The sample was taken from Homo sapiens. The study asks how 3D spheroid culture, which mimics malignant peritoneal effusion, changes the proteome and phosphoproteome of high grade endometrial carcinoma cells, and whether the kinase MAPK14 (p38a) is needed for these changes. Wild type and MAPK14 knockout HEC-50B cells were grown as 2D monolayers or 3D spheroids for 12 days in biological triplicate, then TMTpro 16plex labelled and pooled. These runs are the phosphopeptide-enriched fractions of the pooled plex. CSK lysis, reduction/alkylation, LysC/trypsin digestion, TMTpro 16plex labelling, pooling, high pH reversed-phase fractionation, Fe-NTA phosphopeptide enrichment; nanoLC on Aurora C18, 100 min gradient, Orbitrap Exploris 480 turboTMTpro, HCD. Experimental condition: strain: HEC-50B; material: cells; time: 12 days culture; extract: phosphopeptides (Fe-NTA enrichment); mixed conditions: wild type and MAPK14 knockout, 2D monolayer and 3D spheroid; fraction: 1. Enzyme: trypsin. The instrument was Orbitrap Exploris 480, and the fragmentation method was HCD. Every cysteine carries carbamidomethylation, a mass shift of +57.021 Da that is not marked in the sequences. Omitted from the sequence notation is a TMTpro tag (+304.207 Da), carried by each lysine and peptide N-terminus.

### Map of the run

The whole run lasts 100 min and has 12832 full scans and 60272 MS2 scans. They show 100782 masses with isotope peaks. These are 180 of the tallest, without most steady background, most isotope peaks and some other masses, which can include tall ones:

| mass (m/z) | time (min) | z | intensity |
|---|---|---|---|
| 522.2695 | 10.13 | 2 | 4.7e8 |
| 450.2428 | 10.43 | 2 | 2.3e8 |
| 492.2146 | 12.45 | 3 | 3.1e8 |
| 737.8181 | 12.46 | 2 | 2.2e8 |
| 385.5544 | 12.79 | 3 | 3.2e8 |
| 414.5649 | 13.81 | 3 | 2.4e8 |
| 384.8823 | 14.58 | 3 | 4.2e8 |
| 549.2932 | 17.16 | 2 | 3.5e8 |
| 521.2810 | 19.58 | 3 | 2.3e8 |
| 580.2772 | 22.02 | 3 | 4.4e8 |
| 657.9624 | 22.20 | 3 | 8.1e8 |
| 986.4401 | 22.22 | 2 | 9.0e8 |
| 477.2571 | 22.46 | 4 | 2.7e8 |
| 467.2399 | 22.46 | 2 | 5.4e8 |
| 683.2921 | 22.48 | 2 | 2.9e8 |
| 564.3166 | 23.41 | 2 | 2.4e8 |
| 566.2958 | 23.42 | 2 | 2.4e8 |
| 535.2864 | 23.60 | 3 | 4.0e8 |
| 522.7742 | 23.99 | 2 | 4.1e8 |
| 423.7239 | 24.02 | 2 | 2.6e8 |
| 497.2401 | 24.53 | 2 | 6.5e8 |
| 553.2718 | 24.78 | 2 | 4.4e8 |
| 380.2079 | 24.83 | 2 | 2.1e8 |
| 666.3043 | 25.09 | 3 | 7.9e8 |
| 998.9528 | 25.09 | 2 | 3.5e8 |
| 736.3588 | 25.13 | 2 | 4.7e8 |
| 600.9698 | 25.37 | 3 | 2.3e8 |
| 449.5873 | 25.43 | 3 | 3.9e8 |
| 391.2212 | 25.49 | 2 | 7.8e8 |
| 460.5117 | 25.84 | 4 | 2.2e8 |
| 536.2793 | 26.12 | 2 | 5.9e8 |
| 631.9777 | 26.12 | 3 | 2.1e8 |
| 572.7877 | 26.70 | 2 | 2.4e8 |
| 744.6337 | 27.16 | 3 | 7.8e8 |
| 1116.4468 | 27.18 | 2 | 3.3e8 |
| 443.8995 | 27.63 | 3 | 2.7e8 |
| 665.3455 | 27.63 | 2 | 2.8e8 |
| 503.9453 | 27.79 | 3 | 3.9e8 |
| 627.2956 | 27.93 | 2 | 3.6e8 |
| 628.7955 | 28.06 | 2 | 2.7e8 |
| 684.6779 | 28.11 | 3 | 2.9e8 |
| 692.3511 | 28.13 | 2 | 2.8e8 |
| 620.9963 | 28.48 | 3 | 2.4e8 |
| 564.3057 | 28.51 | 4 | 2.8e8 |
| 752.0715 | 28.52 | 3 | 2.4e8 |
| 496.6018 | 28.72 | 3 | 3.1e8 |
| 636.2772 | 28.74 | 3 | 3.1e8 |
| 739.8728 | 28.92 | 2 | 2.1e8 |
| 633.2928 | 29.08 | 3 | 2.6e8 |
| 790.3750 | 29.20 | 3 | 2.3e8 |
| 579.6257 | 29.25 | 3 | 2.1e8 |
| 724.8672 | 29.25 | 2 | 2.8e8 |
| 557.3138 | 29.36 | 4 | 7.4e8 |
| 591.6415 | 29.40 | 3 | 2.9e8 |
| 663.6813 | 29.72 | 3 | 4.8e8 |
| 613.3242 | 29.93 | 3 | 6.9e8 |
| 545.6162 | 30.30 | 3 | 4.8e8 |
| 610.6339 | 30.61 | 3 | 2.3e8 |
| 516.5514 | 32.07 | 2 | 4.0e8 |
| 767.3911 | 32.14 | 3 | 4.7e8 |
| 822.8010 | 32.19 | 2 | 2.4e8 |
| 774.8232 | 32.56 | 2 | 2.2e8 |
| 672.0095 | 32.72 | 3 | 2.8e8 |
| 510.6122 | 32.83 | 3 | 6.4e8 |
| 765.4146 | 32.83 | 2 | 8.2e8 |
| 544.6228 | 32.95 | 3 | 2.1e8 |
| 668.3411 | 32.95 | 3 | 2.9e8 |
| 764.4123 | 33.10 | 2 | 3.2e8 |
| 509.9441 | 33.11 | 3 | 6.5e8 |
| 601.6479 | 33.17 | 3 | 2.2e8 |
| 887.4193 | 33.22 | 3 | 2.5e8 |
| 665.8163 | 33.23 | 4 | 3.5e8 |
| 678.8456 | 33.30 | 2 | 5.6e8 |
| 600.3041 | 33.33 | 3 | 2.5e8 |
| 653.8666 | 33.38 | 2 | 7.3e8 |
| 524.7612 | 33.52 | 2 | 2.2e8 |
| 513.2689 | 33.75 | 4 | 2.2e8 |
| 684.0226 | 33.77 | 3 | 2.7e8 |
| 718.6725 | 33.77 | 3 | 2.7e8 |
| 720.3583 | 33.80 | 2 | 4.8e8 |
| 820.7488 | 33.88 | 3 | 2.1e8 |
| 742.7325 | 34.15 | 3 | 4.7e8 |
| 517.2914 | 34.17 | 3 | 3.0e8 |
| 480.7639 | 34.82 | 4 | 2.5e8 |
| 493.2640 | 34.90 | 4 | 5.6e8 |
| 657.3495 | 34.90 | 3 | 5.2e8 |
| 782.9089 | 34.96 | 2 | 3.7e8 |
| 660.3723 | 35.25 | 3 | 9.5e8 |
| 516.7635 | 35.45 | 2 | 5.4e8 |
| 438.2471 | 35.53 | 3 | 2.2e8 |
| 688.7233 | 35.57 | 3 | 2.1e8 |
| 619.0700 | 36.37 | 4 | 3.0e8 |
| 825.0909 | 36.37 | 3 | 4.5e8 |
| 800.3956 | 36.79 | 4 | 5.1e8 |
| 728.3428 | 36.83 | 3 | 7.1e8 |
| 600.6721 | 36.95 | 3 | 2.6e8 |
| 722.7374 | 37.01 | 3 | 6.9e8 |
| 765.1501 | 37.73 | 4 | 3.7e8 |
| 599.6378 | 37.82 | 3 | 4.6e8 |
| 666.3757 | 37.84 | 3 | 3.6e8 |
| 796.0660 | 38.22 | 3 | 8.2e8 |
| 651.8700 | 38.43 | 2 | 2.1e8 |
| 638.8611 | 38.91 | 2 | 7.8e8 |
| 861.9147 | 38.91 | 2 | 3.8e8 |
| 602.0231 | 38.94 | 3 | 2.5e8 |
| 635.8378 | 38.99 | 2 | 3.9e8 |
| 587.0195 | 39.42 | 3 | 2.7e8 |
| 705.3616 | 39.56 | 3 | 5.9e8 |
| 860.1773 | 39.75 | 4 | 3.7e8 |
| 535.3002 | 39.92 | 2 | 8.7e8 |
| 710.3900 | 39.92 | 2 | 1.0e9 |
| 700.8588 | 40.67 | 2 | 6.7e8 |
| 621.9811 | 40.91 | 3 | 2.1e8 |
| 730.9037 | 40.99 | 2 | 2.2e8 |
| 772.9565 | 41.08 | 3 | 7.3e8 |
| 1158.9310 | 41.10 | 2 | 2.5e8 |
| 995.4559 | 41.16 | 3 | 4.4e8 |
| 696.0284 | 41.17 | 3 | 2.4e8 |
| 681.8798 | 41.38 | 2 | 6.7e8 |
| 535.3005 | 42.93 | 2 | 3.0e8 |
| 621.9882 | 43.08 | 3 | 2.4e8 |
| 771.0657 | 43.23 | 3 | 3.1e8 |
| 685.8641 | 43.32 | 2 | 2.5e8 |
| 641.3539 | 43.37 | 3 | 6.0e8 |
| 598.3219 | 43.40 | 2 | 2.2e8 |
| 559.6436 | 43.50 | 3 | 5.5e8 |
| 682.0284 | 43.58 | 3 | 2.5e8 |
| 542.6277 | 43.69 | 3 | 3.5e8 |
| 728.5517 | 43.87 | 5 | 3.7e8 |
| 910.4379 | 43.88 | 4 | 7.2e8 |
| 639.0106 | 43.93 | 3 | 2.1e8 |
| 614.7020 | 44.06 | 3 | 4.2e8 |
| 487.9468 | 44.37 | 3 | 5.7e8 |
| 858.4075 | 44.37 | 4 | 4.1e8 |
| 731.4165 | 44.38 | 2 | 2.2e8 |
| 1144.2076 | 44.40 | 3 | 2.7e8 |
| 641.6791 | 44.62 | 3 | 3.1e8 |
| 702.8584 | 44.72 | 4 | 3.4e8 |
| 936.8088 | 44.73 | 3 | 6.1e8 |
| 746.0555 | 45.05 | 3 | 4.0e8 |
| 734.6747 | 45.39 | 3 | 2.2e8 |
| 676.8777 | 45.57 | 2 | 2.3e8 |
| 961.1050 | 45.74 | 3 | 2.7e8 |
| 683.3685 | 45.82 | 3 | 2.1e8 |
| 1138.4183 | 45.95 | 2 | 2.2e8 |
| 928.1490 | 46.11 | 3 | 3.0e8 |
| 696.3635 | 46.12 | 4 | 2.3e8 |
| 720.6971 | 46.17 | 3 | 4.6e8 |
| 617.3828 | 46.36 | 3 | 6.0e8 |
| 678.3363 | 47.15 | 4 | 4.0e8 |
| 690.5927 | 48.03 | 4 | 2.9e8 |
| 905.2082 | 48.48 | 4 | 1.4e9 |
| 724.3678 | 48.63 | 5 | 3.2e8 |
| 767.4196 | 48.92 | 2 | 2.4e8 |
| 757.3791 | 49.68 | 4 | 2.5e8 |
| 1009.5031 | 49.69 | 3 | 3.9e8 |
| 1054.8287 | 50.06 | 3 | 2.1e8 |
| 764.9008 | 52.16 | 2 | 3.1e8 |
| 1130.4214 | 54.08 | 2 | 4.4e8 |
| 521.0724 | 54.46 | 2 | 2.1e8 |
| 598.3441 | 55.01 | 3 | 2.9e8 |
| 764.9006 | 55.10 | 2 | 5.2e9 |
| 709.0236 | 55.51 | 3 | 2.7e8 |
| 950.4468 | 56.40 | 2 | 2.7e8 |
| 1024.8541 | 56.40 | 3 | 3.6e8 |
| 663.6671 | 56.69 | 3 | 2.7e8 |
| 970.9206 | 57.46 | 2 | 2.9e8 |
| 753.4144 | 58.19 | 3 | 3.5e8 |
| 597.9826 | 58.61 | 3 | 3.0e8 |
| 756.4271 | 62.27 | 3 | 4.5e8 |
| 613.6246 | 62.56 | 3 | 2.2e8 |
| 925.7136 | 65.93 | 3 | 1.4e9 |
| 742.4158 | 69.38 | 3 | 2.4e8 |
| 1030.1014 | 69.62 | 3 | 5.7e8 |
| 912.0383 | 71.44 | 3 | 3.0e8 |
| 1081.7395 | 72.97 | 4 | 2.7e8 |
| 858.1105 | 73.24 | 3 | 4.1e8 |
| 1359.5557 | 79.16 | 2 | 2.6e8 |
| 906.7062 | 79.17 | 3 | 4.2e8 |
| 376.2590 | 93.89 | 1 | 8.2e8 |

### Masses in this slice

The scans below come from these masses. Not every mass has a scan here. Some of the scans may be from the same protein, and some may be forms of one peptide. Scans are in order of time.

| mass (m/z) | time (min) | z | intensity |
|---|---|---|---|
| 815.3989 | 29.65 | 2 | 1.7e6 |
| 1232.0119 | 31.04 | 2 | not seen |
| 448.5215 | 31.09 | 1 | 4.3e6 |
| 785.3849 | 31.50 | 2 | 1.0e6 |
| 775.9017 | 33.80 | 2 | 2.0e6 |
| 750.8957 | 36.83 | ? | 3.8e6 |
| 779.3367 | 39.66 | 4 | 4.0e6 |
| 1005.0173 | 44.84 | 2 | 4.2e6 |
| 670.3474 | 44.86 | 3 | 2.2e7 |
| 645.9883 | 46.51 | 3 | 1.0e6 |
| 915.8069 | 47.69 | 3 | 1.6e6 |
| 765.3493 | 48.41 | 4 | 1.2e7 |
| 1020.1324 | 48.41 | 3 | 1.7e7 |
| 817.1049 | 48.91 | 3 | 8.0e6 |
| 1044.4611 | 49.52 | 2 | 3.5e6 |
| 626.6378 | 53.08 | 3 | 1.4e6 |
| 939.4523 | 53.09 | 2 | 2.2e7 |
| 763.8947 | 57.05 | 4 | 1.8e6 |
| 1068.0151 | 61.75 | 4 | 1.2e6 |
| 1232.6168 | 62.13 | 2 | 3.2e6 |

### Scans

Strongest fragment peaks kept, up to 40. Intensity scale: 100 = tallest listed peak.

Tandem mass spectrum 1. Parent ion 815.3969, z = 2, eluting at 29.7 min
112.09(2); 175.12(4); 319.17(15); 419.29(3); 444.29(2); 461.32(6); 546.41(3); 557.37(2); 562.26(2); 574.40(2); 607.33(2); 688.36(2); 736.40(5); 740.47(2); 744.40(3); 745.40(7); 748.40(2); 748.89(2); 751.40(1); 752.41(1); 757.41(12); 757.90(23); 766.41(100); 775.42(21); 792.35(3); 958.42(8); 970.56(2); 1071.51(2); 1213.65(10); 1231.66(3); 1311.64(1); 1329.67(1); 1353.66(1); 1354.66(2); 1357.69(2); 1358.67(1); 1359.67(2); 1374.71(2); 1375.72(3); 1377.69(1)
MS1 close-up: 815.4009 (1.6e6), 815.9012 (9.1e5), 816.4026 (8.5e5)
Annotation: 175.12 = y1; 319.17 = y3; 562.26 = y5; 792.35 = y7; 461.32 = b1; 574.40 = b2; 958.42 = y9-H3PO4; 1071.51 = y10-H3PO4; 557.37 = b2-NH3; 740.47 = b4-H3PO4; 970.56 = b6-H3PO4; 1213.65 = b8-H3PO4; 607.33 = b8-H3PO4++; 546.41 = a2; 766.41 = p-H3PO4++; 112.09 = imm R-NH3
Putative peptide: RLPS[+79.9663]TEQDSGR, probability 98%

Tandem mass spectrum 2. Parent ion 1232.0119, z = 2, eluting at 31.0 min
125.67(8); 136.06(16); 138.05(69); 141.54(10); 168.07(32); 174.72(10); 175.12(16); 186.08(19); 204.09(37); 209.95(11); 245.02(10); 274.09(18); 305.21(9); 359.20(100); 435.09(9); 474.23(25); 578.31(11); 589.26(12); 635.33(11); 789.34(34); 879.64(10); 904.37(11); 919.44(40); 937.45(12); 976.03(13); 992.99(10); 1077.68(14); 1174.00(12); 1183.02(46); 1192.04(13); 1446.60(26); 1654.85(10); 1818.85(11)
Annotation: 175.12 = y1; 359.20 = y3; 474.23 = y4; 589.26 = y5; 789.34 = y7; 904.37 = y8; 1446.60 = y14; 578.31 = b3; 635.33 = b4; 919.44 = b7-H3PO4; 1183.02 = p-H3PO4++; 305.21 = intact tag
Putative peptide: GSEGSQS[+79.9663]PGSSVDDAEDDPSR, probability 50%; or GSEGS[+79.9663]QSPGSSVDDAEDDPSR, probability 15%; or GSEGSQSPGSS[+79.9663]VDDAEDDPSR, probability 10%; or GSEGSQSPGS[+79.9663]SVDDAEDDPSR, probability 10%
The site of the modification is ambiguous.

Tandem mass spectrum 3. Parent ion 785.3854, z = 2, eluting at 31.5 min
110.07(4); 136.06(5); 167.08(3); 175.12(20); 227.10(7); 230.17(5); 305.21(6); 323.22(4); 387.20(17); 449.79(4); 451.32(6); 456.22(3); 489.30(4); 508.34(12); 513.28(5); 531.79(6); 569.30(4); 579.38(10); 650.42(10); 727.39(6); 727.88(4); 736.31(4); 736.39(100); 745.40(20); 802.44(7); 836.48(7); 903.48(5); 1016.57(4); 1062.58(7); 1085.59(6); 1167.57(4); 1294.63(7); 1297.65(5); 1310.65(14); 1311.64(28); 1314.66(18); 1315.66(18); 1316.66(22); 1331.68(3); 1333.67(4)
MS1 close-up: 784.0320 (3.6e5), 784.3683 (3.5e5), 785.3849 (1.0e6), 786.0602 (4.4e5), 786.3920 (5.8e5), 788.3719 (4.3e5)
Annotation: 175.12 = y1; 387.20 = y3; 489.30 = b2; 802.44 = b5; 903.48 = b6; 1016.57 = b7; 456.22 = y4-H3PO4; 569.30 = y5-H3PO4; 1085.59 = b8-H3PO4; 736.39 = p-H3PO4++; 305.21 = intact tag
Putative peptide: PSGQQTLS[+79.9663]PDR, probability 99%

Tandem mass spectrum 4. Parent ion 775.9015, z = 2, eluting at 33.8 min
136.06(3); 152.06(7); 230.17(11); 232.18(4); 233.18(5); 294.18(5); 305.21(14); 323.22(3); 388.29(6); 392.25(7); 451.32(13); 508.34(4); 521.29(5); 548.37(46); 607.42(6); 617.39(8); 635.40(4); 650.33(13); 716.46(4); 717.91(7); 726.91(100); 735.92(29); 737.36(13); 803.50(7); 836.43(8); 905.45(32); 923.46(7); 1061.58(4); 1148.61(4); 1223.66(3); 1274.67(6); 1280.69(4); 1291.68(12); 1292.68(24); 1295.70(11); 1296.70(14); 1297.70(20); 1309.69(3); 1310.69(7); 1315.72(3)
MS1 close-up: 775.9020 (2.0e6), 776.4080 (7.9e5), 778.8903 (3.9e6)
Annotation: 451.32 = y1; 548.37 = y2; 392.25 = b1; 521.29 = b2; 650.33 = b3; 737.36 = b4; 836.43 = b5; 617.39 = y3-H3PO4; 716.46 = y4-H3PO4; 803.50 = y5-H3PO4; 1061.58 = y7-H3PO4; 905.45 = b6-H3PO4; 726.91 = p-H3PO4++; 305.21 = intact tag
Putative peptide: SEESVS[+79.9663]PK, probability 99%

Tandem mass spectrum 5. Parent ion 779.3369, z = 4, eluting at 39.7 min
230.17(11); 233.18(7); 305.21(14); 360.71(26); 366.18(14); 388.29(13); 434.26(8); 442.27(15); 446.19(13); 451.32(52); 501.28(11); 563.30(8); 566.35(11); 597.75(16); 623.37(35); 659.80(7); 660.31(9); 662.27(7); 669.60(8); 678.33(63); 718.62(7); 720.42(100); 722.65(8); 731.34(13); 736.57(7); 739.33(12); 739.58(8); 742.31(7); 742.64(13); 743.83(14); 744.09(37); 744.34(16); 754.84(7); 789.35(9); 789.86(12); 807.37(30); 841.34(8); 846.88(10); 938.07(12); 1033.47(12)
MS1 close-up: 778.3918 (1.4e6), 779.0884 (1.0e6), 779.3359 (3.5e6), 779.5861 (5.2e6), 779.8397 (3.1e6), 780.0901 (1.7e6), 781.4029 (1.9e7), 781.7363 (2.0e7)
Annotation: 451.32 = y1; 501.28 = y5++; 789.86 = y10++; 846.88 = y11++; 442.27 = b1; 731.34 = b3; 366.18 = b3++; 446.19 = b4++; 597.75 = b7++; 662.27 = b8++; 305.21 = intact tag
Putative peptide: HCECSTDEVNSEDMDAYCRK, probability 90%

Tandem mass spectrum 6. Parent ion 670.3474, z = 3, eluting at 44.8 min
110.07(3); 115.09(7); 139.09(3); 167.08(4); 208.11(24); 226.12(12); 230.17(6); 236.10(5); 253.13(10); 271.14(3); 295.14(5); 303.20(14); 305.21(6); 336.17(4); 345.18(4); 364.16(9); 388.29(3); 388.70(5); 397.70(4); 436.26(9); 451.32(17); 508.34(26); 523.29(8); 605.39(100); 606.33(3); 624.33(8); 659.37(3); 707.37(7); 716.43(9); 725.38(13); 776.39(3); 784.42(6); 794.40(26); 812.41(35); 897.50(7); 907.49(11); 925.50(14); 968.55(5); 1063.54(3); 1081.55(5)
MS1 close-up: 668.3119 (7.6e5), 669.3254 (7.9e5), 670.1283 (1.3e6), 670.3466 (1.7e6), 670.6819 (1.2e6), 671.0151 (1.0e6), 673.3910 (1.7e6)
Annotation: 451.32 = y1; 707.37 = b4; 794.40 = b5; 907.49 = b6; 776.39 = b5-H2O; 305.21 = intact tag
Putative peptide: SPMSSLQIS[+79.9663]NEK, probability 90%

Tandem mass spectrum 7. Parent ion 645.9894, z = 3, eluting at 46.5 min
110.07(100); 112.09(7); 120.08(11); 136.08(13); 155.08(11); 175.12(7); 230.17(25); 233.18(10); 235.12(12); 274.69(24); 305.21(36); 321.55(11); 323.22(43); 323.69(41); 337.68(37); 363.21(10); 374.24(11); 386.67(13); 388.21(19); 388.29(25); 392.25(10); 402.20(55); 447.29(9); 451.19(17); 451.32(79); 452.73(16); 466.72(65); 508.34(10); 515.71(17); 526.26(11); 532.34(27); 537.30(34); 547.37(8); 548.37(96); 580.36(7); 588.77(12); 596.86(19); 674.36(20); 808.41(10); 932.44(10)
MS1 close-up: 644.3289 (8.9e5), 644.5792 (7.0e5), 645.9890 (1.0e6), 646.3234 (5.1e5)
Annotation: 451.32 = y1; 548.37 = y2; 274.69 = y2++; 386.67 = b3++; 451.19 = b4++; 515.71 = b5++; 537.30 = b2-H3PO4; 674.36 = b3-H3PO4; 337.68 = b3-H3PO4++; 402.20 = b4-H3PO4++; 932.44 = b5-H3PO4; 466.72 = b5-H3PO4++; 110.07 = imm H; 120.08 = imm F; 136.08 = imm Y; 305.21 = intact tag
Putative peptide: S[+79.9663]YHEEFNPPK, probability 60%

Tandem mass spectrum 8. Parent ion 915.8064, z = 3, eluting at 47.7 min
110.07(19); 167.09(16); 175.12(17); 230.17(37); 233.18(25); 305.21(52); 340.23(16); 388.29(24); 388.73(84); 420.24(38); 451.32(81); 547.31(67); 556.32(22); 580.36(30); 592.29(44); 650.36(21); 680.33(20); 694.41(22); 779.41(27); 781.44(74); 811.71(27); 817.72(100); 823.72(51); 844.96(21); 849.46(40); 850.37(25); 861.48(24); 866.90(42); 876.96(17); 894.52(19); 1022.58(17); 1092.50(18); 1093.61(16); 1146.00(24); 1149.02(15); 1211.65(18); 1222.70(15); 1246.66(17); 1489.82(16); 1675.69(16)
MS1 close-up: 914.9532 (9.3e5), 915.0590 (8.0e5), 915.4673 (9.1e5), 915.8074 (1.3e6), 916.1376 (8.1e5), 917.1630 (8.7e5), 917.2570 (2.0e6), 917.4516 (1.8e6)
Annotation: 451.32 = y1; 580.36 = y2; 694.41 = y3; 781.44 = y4; 894.52 = y5; 1022.58 = y6; 1222.70 = y8; 420.24 = b1; 592.29 = b3; 1489.82 = y11-CH4SO; 1093.61 = b5-H3PO4; 547.31 = b5-H3PO4++; 876.96 = b11-H3PO4++; 305.21 = intact tag
Putative peptide: DGDKS[+79.9663]PM[+15.9949]SSLQISNEK with an M+1 precursor, probability 90%; or DGDKSPM[+15.9949]S[+79.9663]SLQISNEK with an M+1 precursor, probability 5%
The site of the modification is ambiguous.

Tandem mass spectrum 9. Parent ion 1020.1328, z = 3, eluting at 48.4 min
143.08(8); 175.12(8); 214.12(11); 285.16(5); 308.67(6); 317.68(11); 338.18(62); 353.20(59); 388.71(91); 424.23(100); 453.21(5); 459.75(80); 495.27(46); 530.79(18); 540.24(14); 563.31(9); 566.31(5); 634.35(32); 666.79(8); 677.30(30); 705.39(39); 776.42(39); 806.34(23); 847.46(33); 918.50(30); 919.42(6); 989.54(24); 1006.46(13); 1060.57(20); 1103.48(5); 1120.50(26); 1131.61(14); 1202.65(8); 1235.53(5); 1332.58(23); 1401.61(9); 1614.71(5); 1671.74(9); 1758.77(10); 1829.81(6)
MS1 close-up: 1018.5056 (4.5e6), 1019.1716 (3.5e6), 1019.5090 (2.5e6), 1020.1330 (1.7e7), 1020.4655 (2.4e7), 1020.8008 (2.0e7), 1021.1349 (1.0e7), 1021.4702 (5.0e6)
Annotation: 175.12 = y1; 338.18 = y2; 453.21 = y3; 540.24 = y4; 677.30 = y5; 806.34 = y6; 919.42 = y7; 1006.46 = y8; 1120.50 = y9; 1235.53 = y10; 1332.58 = y11; 666.79 = y11++; 563.31 = b4; 634.35 = b5; 705.39 = b6; 776.42 = b7; 847.46 = b8; 918.50 = b9; 989.54 = b10; 1060.57 = b11; 1131.61 = b12; 1202.65 = b13; 1103.48 = y9-NH3; 1401.61 = y12-H3PO4; 1614.71 = y15-H3PO4; 1671.74 = y16-H3PO4; 1758.77 = y17-H3PO4; 1829.81 = y18-H3PO4; 143.08 = internal AA; 214.12 = internal AAA; 285.16 = internal AAAA
Putative peptide: GGGSAAAAAAAAASGGGVS[+79.9663]PDNSIEHSDYR, probability 99%

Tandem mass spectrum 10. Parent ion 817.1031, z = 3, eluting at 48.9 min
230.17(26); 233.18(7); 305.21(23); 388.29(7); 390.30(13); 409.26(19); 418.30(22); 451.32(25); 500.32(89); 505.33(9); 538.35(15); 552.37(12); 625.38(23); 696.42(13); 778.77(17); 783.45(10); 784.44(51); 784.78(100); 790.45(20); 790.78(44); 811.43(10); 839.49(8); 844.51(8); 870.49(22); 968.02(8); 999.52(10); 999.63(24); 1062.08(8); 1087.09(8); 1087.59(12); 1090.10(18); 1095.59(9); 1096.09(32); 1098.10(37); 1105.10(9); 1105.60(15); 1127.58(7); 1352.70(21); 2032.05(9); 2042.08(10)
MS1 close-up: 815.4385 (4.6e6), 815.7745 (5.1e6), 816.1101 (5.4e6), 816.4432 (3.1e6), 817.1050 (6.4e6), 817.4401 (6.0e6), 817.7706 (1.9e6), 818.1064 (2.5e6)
Annotation: 451.32 = y1; 538.35 = y2; 625.38 = y3; 696.42 = y4; 783.45 = y5; 870.49 = y6; 999.52 = y7; 1127.58 = y8; 1352.70 = y10; 418.30 = b1; 505.33 = b2; 409.26 = b5++; 999.63 = b7-H3PO4; 500.32 = b7-H3PO4++; 390.30 = a1; 784.44 = p-H3PO4+++; 811.43 = p-NH3+++; 305.21 = intact tag; 784.78 = p-H3PO4+++ iso1
Putative peptide: ISVGRLS[+79.9663]PQQESSASSK, probability 99%

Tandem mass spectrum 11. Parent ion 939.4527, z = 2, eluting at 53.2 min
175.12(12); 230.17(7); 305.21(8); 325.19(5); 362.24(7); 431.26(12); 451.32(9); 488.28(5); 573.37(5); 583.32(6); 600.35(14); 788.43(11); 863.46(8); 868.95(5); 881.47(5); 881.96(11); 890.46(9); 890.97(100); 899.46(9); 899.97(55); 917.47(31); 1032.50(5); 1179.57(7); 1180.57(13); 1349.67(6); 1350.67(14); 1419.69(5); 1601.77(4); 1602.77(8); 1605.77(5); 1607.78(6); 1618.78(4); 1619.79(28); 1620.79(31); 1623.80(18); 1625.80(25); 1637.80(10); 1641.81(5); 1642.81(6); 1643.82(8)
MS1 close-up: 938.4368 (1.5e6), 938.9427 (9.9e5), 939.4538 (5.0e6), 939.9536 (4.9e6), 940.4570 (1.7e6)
Annotation: 175.12 = y1; 600.35 = y5; 788.43 = y7; 917.47 = y8; 1032.50 = y9; 1179.57 = y10; 1349.67 = y12; 362.24 = b1; 583.32 = y5-NH3; 899.46 = y8-H2O; 431.26 = b2-H3PO4; 488.28 = b3-H3PO4; 863.46 = b6-H3PO4; 890.46 = p-H3PO4++; 325.19 = internal PVQ; 305.21 = intact tag
Putative peptide: GS[+79.9663]GIFDESTPVQTR, probability 99%

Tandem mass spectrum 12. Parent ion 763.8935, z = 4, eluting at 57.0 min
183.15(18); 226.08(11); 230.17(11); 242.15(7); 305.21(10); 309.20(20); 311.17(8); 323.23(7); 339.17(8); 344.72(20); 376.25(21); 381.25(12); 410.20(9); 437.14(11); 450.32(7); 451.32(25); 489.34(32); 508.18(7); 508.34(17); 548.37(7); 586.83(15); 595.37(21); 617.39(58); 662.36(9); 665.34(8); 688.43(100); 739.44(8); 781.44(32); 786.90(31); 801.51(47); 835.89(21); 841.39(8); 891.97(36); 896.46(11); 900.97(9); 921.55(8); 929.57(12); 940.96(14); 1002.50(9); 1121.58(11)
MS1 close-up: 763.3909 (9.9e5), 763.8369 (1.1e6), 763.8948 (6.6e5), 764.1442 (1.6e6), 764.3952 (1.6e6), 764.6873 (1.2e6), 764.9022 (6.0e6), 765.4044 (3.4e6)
Annotation: 451.32 = y1; 508.34 = y2; 595.37 = y3; 781.44 = y5; 896.46 = y6; 1121.58 = y8; 835.89 = y12++; 940.96 = y14++; 376.25 = b1; 489.34 = b2; 617.39 = b3; 688.43 = b4; 801.51 = b5; 929.57 = b6; 786.90 = y12-H3PO4++; 891.97 = y14-H3PO4++; 242.15 = internal LQ; 305.21 = intact tag
Putative peptide: ALQALQNEPIPERS[+79.9663]PQN[+0.9840]GESGK, probability 90%

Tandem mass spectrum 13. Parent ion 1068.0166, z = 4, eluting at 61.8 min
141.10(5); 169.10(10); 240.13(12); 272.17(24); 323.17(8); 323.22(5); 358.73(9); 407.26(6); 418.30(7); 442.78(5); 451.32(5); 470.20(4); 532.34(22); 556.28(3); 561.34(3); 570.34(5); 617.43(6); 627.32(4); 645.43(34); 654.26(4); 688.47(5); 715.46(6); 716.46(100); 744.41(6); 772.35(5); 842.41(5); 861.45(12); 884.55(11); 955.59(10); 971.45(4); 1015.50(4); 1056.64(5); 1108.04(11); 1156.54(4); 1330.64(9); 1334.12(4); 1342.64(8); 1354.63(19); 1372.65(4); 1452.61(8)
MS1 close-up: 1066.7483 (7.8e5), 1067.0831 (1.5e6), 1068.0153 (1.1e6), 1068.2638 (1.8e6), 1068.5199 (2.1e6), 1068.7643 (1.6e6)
Annotation: 272.17 = y2; 654.26 = y5; 1452.61 = y13; 418.30 = b1; 532.34 = b2; 645.43 = b3; 716.46 = b4; 884.55 = b6; 955.59 = b7; 1056.64 = b8; 556.28 = y5-H3PO4; 627.32 = y6-H3PO4; 842.41 = y8-H3PO4; 971.45 = y9-H3PO4; 1156.54 = y11-H3PO4; 1354.63 = y13-H3PO4; 1108.04 = y21-H3PO4++; 1342.64 = y26-H3PO4++; 617.43 = a3; 688.47 = a4; 141.10 = internal AP-CO; 169.10 = internal AP; 240.13 = internal APA; 470.20 = internal PSGNN
Putative peptide: LNLAPAATTSNEPSGNNPPTHLSLDPTNAENTASQS[+79.9663]PR, probability 80%; or LNLAPAATTSNEPSGNNPPTHLSLDPTNAENTAS[+79.9663]QSPR, probability 10%
The site of the modification is ambiguous.

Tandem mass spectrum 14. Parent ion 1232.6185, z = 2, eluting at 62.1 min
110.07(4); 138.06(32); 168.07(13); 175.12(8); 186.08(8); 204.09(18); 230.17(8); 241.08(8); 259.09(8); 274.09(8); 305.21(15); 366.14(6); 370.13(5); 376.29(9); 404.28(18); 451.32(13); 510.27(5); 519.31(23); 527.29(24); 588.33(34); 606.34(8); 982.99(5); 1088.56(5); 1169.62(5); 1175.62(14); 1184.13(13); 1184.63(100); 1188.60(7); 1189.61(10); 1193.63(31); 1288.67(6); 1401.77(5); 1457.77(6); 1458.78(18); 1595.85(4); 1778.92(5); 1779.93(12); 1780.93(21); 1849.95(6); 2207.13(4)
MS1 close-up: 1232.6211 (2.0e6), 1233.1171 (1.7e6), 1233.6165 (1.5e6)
Annotation: 175.12 = y1; 527.29 = y5; 1188.60 = y11; 1457.77 = y14; 1778.92 = y17; 404.28 = b1; 519.31 = b2; 510.27 = y5-NH3; 588.33 = b3-H3PO4; 376.29 = a1; 110.07 = imm H; 305.21 = intact tag; 1189.61 = y11 iso1
Putative peptide: VDS[+79.9663]PSHGLVTSSLCIPSPAR, probability 85%

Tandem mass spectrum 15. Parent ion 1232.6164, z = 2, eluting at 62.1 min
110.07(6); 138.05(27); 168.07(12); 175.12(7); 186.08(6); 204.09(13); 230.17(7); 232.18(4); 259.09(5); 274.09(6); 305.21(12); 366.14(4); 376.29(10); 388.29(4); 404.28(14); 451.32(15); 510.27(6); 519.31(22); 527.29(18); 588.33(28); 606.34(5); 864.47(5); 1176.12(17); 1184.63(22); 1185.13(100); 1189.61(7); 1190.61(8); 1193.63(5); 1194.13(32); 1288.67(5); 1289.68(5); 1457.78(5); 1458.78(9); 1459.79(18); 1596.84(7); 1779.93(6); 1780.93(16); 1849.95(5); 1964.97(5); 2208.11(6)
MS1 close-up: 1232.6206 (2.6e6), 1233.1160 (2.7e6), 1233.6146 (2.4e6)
Annotation: 175.12 = y1; 527.29 = y5; 1457.78 = y14; 404.28 = b1; 519.31 = b2; 606.34 = b3; 510.27 = y5-NH3; 588.33 = b3-H2O; 376.29 = a1; 110.07 = imm H; 305.21 = intact tag
Putative peptide: VDSPS[+79.9663]HGLVTSSLCIPSPAR, probability 45%; or VDS[+79.9663]PSHGLVTSSLCIPSPAR, probability 35%
The site of the modification is ambiguous.

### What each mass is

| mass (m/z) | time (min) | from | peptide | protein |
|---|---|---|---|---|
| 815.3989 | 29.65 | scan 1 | RLPS[+79.9663]TEQDSGR | HIVEP1 |
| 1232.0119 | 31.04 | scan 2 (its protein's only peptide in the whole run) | GSEGSQS[+79.9663]PGSSVDDAEDDPSR (site uncertain) | ZFPM1 (rests on one peptide) |
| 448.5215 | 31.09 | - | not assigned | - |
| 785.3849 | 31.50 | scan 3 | PSGQQTLS[+79.9663]PDR | HIVEP1 |
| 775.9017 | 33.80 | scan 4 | SEESVS[+79.9663]PK | HIVEP1 |
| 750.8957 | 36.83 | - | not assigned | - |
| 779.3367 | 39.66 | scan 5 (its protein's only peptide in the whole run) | HCECSTDEVNSEDMDAYCRK | ITGB1 (rests on one peptide) |
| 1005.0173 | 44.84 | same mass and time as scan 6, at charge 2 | SPMSSLQIS[+79.9663]NEK | DAXX |
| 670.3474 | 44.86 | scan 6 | SPMSSLQIS[+79.9663]NEK | DAXX |
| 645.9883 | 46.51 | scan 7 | S[+79.9663]YHEEFNPPK (uncertain) | AK2, if the peptide is right |
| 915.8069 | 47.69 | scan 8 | DGDKS[+79.9663]PM[+15.9949]SSLQISNEK with an M+1 precursor (site uncertain) | DAXX |
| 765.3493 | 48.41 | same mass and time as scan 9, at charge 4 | GGGSAAAAAAAAASGGGVS[+79.9663]PDNSIEHSDYR | PBX2 |
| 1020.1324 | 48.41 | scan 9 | GGGSAAAAAAAAASGGGVS[+79.9663]PDNSIEHSDYR | PBX2 |
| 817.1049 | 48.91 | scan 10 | ISVGRLS[+79.9663]PQQESSASSK | HIVEP1 |
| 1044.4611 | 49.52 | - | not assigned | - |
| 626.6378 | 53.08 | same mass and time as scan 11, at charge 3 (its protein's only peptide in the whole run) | GS[+79.9663]GIFDESTPVQTR | JPT2 (rests on one peptide) |
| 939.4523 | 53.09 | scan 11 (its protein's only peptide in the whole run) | GS[+79.9663]GIFDESTPVQTR | JPT2 (rests on one peptide) |
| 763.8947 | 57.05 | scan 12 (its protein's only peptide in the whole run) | ALQALQNEPIPERS[+79.9663]PQN[+0.9840]GESGK | STAU2 (rests on one peptide) |
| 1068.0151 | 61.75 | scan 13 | LNLAPAATTSNEPSGNNPPTHLSLDPTNAENTASQS[+79.9663]PR (site uncertain) | DAXX |
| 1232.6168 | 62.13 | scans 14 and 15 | VDS[+79.9663]PSHGLVTSSLCIPSPAR | DAXX |

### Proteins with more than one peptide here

- Scans 1, 3, 4 and 10: 4 peptides of Zinc finger protein 40 (HIVEP1, P15822). These scans cover residues 125-132, 695-705, 1729-1745 and 2675-2685 of its 2718 residues.
- Scans 6, 8, 13, 14 and 15: 4 peptides of Death domain-associated protein 6 (DAXX, Q9UER7). These scans cover residues 143-180, 491-506 and 686-705 of its 740 residues.